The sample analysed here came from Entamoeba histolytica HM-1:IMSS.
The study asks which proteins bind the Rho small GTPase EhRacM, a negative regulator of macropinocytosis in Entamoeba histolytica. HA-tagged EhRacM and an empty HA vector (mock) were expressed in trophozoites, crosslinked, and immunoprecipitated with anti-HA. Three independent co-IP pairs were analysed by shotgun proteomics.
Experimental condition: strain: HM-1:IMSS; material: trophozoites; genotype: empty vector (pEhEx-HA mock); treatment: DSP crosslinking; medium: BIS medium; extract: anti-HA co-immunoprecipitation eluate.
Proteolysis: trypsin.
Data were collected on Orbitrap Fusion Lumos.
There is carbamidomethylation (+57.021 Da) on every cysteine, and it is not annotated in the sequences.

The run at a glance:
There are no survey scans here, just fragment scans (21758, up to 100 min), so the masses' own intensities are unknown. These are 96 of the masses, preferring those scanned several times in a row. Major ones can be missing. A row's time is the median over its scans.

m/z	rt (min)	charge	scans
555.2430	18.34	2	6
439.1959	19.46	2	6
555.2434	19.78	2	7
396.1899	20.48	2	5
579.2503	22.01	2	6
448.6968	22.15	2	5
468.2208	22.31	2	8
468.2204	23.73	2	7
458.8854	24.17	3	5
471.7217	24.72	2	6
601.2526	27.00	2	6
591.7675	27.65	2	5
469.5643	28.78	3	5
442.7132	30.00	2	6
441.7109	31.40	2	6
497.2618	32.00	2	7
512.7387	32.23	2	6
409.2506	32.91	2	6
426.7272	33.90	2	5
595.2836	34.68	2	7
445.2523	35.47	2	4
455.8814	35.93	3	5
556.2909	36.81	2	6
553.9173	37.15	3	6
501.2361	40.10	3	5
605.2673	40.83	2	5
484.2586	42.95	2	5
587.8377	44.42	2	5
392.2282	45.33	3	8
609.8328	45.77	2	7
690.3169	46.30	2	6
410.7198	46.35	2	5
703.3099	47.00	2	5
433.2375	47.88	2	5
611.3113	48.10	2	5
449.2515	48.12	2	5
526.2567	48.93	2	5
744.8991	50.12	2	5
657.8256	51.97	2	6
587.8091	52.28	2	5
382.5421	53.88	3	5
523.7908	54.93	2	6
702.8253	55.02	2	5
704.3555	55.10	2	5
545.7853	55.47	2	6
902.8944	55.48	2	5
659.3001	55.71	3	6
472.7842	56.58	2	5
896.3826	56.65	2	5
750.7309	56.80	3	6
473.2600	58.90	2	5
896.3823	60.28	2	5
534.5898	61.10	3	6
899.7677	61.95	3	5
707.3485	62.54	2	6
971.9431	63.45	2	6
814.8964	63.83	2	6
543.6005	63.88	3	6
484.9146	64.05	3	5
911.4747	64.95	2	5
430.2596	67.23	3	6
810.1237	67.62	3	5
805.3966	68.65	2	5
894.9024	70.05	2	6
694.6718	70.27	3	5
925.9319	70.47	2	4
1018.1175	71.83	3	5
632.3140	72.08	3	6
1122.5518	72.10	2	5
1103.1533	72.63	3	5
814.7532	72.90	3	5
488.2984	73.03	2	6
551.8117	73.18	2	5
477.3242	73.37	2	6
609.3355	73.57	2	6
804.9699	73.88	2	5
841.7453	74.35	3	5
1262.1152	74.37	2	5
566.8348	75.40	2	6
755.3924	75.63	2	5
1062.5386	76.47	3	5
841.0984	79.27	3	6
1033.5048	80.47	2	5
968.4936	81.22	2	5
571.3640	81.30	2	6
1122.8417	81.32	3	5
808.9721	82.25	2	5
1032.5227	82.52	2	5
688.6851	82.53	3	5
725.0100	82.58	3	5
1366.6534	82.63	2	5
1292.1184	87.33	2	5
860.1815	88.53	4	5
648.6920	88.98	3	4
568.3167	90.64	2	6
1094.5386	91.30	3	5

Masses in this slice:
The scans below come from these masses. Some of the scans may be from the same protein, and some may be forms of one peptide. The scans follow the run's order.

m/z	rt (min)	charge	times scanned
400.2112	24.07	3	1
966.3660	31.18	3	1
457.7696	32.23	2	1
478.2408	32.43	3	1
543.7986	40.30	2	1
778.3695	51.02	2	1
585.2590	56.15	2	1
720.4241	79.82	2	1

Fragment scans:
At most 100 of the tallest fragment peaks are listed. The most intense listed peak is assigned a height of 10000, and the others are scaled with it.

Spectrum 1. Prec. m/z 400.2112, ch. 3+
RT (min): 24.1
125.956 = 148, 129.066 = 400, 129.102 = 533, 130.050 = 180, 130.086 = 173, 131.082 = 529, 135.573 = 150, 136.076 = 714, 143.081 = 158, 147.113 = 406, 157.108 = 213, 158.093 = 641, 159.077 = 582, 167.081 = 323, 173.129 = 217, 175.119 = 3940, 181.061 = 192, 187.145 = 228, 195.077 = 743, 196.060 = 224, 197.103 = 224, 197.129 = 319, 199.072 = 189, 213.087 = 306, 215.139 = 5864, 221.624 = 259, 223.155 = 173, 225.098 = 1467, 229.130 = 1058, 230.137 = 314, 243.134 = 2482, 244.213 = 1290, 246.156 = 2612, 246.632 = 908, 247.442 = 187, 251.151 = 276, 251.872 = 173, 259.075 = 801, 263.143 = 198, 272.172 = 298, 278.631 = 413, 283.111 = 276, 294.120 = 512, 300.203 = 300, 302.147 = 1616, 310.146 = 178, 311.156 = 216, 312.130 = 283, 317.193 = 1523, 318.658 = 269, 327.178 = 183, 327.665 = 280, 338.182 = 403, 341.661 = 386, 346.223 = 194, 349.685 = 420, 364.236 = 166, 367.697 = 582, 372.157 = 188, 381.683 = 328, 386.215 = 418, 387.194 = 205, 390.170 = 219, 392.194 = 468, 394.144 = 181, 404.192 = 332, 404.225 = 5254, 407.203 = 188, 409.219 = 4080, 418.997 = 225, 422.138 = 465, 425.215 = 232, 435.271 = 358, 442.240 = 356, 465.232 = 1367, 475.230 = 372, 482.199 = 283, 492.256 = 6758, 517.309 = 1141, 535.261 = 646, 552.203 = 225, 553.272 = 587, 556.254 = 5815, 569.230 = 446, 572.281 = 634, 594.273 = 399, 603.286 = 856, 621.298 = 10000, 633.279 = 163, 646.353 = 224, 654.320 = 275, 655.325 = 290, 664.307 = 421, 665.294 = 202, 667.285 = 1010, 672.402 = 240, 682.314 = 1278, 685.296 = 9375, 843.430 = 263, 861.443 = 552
Assigned peaks: 175.119 is y1 +R, 246.156 is y2 +A, 317.193 is y3 +A, 404.225 is y4 +S, 517.309 is y5 +L, 646.353 is y6 +E, 861.443 is y8 +SQ, 338.182 is b3 +ISH, 425.215 is b4 +S, 553.272 is b5 +Q, 682.314 is b6 +E, 341.661 is b6²⁺, 157.108 is y1-H2O, 158.093 is y1-NH3, 229.130 is y2-NH3, 386.215 is y4-H2O, 387.194 is y4-NH3, 843.430 is y8-H2O, 407.203 is b4-H2O, 535.261 is b5-H2O, 664.307 is b6-H2O, 665.294 is b6-NH3, 173.129 is a2, 654.320 is a6, 294.120 is int(SHS-H2O), 312.130 is int(SHS), 482.199 is int(HSQE)
Peptide call: ISHSQELSAAR
How sure: 0.99
Other possibilities: none close

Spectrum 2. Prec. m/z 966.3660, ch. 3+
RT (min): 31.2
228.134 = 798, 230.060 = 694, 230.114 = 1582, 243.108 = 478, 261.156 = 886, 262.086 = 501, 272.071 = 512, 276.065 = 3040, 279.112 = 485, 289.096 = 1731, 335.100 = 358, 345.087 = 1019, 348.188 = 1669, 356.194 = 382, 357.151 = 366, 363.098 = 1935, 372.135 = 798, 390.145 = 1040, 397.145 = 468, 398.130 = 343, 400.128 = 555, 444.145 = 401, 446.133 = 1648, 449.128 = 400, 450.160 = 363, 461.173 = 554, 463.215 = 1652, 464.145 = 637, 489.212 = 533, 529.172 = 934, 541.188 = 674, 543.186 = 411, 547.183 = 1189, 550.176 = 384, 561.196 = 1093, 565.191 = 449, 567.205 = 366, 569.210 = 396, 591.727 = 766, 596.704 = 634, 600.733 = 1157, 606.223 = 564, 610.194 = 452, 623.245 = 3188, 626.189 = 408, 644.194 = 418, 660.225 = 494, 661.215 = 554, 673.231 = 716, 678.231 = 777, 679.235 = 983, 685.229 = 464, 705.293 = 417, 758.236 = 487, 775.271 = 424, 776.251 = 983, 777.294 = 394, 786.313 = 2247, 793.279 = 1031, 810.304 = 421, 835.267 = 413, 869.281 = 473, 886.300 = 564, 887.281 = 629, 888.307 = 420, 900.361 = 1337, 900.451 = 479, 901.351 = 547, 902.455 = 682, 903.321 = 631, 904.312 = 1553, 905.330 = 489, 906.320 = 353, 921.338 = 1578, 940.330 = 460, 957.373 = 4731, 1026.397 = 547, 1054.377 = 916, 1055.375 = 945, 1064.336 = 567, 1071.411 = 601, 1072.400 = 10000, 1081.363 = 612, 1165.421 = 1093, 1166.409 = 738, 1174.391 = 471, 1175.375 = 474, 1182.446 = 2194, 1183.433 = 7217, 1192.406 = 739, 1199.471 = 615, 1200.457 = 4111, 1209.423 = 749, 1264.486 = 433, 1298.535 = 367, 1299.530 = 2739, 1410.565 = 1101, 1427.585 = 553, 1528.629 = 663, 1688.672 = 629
Assigned peaks: nothing assigned
Peptide call: unidentified

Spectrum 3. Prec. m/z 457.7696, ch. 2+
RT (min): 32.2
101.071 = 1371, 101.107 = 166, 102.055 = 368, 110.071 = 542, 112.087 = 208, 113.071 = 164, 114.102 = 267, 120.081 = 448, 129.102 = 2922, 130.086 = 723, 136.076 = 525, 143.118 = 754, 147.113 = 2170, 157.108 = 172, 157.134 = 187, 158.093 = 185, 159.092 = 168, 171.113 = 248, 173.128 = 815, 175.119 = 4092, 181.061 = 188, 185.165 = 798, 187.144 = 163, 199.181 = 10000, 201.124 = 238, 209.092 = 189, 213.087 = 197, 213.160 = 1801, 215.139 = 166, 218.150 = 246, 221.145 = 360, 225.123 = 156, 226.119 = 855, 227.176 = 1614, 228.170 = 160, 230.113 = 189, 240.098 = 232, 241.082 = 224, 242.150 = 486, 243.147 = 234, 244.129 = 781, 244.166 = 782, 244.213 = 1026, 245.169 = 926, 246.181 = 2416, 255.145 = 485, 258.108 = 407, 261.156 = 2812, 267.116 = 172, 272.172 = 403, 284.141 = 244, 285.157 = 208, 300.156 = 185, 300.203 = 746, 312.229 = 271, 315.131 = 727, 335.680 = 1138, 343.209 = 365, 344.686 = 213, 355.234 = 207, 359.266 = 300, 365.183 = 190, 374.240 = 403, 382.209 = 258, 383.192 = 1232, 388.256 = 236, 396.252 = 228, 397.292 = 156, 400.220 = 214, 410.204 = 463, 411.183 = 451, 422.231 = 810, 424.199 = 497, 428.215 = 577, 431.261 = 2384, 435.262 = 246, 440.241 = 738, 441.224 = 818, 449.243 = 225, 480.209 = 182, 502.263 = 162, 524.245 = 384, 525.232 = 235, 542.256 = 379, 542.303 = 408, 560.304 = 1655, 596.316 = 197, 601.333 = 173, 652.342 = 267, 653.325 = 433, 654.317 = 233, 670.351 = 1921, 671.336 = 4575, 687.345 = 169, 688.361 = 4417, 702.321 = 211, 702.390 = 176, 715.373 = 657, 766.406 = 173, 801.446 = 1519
Assigned peaks: 147.113 is y1 +K, 261.156 is y2 +N, 374.240 is y3 +I, 431.261 is y4 +G, 560.304 is y5 +E, 688.361 is y6 +Q, 344.686 is y6²⁺, 801.446 is y7 +I, 227.176 is b2 +LI, 355.234 is b3 +Q, 129.102 is y1-H2O, 130.086 is y1-NH3, 243.147 is y2-H2O, 244.129 is y2-NH3, 670.351 is y6-H2O, 671.336 is y6-NH3, 335.680 is y6-H2O²⁺, 199.181 is a2, 143.118 is int(GI-CO), 171.113 is int(GI), 230.113 is int(QE-CO), 240.098 is int(QE-H2O), 242.150 is int(IQ), 258.108 is int(QE), 285.157 is int(GIN), 300.156 is int(EGI), 315.131 is int(QEG), 428.215 is int(IQEG), 101.071 is imm. Q, 101.107 is imm. K, 102.055 is imm. E
Peptide call: LIQEGINK
How sure: 0.99
Other possibilities: none close

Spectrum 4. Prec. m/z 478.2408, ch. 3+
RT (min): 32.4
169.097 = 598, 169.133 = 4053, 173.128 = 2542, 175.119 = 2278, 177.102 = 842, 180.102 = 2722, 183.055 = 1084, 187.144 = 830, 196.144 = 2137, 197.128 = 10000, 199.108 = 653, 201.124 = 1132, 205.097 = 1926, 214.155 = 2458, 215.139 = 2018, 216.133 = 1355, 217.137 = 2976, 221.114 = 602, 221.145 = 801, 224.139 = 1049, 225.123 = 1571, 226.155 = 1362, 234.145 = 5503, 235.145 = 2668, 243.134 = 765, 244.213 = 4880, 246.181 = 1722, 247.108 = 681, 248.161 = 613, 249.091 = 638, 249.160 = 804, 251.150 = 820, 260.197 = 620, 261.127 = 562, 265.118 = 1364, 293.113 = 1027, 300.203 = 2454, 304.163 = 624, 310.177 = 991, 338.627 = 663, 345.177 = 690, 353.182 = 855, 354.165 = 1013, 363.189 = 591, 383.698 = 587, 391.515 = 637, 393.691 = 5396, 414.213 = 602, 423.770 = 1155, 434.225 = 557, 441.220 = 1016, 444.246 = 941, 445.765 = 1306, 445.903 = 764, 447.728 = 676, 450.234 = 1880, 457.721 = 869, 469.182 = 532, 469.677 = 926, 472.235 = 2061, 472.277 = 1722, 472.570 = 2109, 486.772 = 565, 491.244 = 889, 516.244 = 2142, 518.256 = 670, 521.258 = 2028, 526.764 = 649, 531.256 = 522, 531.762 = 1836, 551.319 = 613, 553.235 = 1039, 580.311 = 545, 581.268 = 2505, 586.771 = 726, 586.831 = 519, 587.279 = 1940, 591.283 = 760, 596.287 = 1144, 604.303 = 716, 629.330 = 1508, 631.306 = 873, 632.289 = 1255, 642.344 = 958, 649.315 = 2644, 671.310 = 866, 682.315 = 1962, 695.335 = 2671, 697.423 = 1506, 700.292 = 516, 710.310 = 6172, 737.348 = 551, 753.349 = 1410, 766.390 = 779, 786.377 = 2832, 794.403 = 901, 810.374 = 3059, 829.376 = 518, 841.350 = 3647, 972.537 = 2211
Assigned peaks: 234.145 is y2 +SK, 363.189 is y3 +E, 434.225 is y4 +A, 521.258 is y5 +S, 649.315 is y6 +Q, 786.377 is y7 +H, 393.691 is y7²⁺, 450.234 is y8²⁺ +I, 531.762 is y9²⁺ +Y, 596.287 is y10²⁺ +E, 216.133 is y2-H2O, 345.177 is y3-H2O, 631.306 is y6-H2O, 632.289 is y6-NH3, 587.279 is y10-H2O²⁺, 224.139 is b2-H2O, 225.123 is b2-NH3, 353.182 is b3-H2O, 354.165 is b3-NH3, 516.244 is b4-H2O, 629.330 is b5-H2O, 766.390 is b6-H2O, 383.698 is b6-H2O²⁺, 447.728 is b7-H2O²⁺, 491.244 is b8-H2O²⁺, 526.764 is b9-H2O²⁺, 591.283 is b10-H2O²⁺, 214.155 is a2, 472.235 is prec-H2O³⁺, 472.570 is prec-NH3³⁺, 414.213 is int(YIH)
Peptide call: QIEYIHQSAESK
How sure: 0.99
Other possibilities: none close
Likely also present: FGATEYNR, 2+, precursor 479.23. Ions: 175.119 is y1, 205.097 is b2, 581.268 is y4, 682.315 is y5, 753.349 is y6, 810.374 is y7

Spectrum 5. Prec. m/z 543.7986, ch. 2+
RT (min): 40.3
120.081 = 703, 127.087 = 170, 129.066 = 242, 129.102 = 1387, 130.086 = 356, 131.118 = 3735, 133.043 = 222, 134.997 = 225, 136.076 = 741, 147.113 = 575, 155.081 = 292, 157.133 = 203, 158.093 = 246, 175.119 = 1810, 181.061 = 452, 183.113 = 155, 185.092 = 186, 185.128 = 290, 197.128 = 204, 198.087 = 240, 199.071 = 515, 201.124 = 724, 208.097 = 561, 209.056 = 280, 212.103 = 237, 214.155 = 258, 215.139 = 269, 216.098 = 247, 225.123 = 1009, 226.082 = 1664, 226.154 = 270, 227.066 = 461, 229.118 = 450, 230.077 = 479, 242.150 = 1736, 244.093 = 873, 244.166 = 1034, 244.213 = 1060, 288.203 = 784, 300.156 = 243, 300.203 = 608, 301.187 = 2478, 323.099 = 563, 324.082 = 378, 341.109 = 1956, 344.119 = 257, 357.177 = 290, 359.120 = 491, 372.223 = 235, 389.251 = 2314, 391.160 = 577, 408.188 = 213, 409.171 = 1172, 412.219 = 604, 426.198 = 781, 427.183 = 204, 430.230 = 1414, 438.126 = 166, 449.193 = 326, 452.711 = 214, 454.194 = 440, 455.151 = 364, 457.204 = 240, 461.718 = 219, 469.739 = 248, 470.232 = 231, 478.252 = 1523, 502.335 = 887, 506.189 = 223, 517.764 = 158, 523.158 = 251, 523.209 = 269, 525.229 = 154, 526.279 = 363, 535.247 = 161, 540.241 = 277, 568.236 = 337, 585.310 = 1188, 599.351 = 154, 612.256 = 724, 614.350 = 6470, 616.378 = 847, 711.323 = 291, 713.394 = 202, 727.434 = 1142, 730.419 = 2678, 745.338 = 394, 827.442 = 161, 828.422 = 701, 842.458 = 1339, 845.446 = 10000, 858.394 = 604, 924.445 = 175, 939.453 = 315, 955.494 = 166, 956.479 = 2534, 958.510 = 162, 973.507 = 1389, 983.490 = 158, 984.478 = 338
Assigned peaks: 175.119 is y1 +R, 288.203 is y2 +I, 389.251 is y3 +T, 502.335 is y4 +I, 616.378 is y5 +N, 730.419 is y6 +N, 845.446 is y7 +D, 973.507 is y8 +Q, 242.150 is b2 +LQ, 357.177 is b3 +D, 158.093 is y1-NH3, 372.223 is y3-NH3, 599.351 is y5-NH3, 713.394 is y6-NH3, 827.442 is y7-H2O, 828.422 is y7-NH3, 955.494 is y8-H2O, 956.479 is y8-NH3, 478.252 is y8-H2O²⁺, 225.123 is b2-NH3, 454.194 is b4-NH3, 568.236 is b5-NH3, 214.155 is a2, 344.119 is int(DNN), 457.204 is int(DNNI)
Peptide call: LQDNNITIR
How sure: 0.99
Other possibilities: none close
Likely also present: ENDIAIEGPK, 2+, precursor 543.28. Ions: 147.113 is y1, 244.093 is b2, 244.166 is y2, 301.187 is y3, 359.120 is b3, 430.230 is y4, 614.350 is y6, 727.434 is y7, 842.458 is y8

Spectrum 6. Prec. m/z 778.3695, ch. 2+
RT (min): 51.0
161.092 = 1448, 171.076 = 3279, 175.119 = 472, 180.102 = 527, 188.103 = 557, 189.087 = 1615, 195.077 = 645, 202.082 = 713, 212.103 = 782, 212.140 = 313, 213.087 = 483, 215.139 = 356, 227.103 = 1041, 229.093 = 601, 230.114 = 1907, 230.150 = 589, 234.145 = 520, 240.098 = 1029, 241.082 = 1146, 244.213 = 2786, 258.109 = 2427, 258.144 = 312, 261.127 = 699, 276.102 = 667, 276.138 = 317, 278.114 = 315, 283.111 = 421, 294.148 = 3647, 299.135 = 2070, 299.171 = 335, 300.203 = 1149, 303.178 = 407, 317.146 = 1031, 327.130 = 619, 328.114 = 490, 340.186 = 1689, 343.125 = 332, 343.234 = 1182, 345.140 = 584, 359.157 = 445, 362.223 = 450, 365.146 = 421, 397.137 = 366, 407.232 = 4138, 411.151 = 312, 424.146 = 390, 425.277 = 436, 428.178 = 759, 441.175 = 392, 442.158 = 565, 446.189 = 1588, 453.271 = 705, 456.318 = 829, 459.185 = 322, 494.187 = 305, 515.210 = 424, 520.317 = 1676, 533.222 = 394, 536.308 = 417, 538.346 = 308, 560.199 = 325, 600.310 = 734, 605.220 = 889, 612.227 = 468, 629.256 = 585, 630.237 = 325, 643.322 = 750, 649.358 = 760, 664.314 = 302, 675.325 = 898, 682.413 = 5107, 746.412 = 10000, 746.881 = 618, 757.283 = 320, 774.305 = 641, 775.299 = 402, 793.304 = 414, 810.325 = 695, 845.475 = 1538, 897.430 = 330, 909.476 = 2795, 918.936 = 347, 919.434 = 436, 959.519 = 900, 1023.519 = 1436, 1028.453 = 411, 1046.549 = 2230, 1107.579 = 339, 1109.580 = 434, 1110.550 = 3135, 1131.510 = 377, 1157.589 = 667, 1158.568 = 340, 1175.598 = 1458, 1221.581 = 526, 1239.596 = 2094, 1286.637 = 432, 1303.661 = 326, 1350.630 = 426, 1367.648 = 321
Assigned peaks: 294.148 is y2 +M[+15.9949]K, 407.232 is y3 +L, 520.317 is y4 +I, 649.358 is y5 +E, 746.412 is y6 +P, 909.476 is y7 +Y, 1023.519 is y8 +N, 1110.550 is y9 +S, 1239.596 is y10 +E, 1367.648 is y11 +Q, 189.087 is b2 +ST, 317.146 is b3 +Q, 446.189 is b4 +E, 533.222 is b5 +S, 810.325 is b7 +NY, 230.150 is y2-CH4SO, 276.138 is y2-H2O, 343.234 is y3-CH4SO, 456.318 is y4-CH4SO, 682.413 is y6-CH4SO, 845.475 is y7-CH4SO, 959.519 is y8-CH4SO, 1046.549 is y9-CH4SO, 1175.598 is y10-CH4SO, 1221.581 is y10-H2O, 1303.661 is y11-CH4SO, 1350.630 is y11-NH3, 675.325 is y11-H2O²⁺, 171.076 is b2-H2O, 299.135 is b3-H2O, 428.178 is b4-H2O, 515.210 is b5-H2O, 629.256 is b6-H2O, 630.237 is b6-NH3, 793.304 is b7-NH3, 161.092 is a2, 202.082 is int(SN), 212.103 is int(TQ-H2O), 227.103 is int(PE), 230.114 is int(TQ), 240.098 is int(QE-H2O), 258.109 is int(QE), 261.127 is int(LM[+15.9949]), 278.114 is int(NY), 327.130 is int(QES-H2O), 340.186 is int(PEI), 345.140 is int(QES), 359.157 is int(TQE), 365.146 is int(SNY), 453.271 is int(PEIL), 459.185 is int(QESN), 494.187 is int(ESNY), 600.310 is int(PEILM[+15.9949])
Peptide call: STQESNYPEILM[+15.9949]K
How sure: 0.99
Other possibilities: none close

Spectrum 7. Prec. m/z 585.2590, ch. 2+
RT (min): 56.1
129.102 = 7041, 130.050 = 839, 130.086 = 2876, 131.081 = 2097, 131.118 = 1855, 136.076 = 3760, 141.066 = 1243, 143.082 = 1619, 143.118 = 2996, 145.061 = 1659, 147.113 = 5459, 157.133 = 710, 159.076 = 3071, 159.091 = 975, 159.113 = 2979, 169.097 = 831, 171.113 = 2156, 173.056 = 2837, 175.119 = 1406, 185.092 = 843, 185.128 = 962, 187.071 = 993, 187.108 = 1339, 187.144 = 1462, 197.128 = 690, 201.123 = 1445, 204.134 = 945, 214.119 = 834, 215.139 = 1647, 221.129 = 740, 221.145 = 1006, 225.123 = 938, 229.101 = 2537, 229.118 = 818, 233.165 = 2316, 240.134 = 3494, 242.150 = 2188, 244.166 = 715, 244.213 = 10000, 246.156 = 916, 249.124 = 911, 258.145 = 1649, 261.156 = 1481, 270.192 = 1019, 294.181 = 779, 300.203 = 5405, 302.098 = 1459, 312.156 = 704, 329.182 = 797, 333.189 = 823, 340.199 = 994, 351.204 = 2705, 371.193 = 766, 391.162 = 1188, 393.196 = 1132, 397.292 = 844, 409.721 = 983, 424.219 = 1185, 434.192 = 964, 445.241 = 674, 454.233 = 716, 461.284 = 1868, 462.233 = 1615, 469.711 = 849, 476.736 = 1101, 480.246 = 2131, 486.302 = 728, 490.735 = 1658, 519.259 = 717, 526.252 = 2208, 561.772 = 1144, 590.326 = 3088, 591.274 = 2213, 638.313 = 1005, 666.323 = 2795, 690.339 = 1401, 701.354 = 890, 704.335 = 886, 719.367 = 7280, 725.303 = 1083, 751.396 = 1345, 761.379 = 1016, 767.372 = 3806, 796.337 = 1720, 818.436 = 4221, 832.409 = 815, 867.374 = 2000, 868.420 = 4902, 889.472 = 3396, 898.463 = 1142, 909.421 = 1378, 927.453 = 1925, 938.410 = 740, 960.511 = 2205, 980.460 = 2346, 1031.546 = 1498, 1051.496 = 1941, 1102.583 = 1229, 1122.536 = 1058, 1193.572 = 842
Assigned peaks: 147.113 is y1 +K, 294.181 is y2 +F, 351.204 is y3 +G, 480.246 is y4 +E, 666.323 is y5 +W, 767.372 is y6 +T, 868.420 is y7 +T, 173.056 is b2 +DG, 302.098 is b3 +E, 129.102 is y1-H2O, 130.086 is y1-NH3, 462.233 is y4-H2O, 145.061 is a2, 159.091 is imm. W
Peptide call: DGETTWEGFK
How sure: 0.99
Other possibilities: none close

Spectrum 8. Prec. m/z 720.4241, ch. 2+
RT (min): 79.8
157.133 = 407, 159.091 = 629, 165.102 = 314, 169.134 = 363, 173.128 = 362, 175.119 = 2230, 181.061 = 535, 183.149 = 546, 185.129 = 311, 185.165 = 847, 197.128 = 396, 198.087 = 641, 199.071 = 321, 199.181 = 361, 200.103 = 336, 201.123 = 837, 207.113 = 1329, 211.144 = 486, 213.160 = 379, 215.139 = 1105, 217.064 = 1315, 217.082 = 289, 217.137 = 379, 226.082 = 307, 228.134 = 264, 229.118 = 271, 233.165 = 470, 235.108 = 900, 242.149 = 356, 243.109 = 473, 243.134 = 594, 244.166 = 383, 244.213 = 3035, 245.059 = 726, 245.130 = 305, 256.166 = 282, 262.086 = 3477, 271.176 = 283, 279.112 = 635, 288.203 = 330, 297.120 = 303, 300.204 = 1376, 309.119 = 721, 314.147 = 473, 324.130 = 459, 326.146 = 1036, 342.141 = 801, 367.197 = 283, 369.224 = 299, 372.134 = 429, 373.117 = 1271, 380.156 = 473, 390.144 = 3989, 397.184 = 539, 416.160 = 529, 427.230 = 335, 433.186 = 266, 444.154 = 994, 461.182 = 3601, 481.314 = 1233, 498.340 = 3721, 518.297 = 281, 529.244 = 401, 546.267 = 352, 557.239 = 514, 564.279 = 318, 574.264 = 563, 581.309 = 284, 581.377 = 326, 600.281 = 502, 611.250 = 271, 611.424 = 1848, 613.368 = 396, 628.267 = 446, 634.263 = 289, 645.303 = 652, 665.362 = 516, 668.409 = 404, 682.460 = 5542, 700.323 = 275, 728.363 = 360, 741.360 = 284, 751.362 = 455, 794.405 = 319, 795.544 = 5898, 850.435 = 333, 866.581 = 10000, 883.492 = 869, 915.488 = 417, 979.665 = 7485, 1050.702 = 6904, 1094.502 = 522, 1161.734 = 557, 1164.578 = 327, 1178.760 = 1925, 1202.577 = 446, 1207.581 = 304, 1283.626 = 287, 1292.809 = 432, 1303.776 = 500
Assigned peaks: 175.119 is y1 +R, 288.203 is y2 +I, 498.340 is y4 +PL, 611.424 is y5 +L, 682.460 is y6 +A, 795.544 is y7 +I, 866.581 is y8 +A, 979.665 is y9 +L, 1050.702 is y10 +A, 1178.760 is y11 +Q, 1292.809 is y12 +N, 262.086 is b2 +M[+15.9949]N, 390.144 is b3 +Q, 461.182 is b4 +A, 574.264 is b5 +L, 645.303 is b6 +A, 271.176 is y2-NH3, 481.314 is y4-NH3, 1161.734 is y11-NH3, 581.377 is y11-NH3²⁺, 198.087 is b2-CH4SO, 245.059 is b2-NH3, 326.146 is b3-CH4SO, 372.134 is b3-H2O, 373.117 is b3-NH3, 397.184 is b4-CH4SO, 444.154 is b4-NH3, 557.239 is b5-NH3, 741.360 is b7-NH3, 433.186 is a4, 546.267 is a5, 157.133 is int(AL-CO), 183.149 is int(LP-CO), 185.129 is int(AL), 200.103 is int(QA), 211.144 is int(LP), 243.109 is int(NQ), 256.166 is int(ALA), 314.147 is int(NQA), 427.230 is int(NQAL)
Peptide call: M[+15.9949]NQALAIALPLIR
How sure: 0.99
Other possibilities: none close

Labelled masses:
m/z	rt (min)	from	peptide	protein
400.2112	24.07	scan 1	ISHSQELSAAR	Vacuolar ATP synthase subunit E, putative (C4LV37)
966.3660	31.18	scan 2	no label	-
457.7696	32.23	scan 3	LIQEGINK	Vacuolar ATP synthase subunit E, putative (C4LV37)
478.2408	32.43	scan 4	QIEYIHQSAESK	Vacuolar ATP synthase subunit E, putative (C4LV37)
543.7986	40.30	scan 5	LQDNNITIR	Vacuolar ATP synthase subunit E, putative (C4LV37)
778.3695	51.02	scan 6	STQESNYPEILM[+15.9949]K	Vacuolar ATP synthase subunit E, putative (C4LV37)
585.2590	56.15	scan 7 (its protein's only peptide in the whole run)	DGETTWEGFK	Membrane-bound O-acyltransferase (MBOAT ) family protein (C4M373) (rests on one peptide)
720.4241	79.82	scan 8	M[+15.9949]NQALAIALPLIR	Vacuolar ATP synthase subunit E, putative (C4LV37)

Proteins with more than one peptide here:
- Scans 1, 3, 4, 5, 6 and 8: 6 peptides of Vacuolar ATP synthase subunit E, putative (EHI_182560, C4LV37). These scans cover residues 13-24, 68-78, 103-132 and 192-204 of its 218 residues.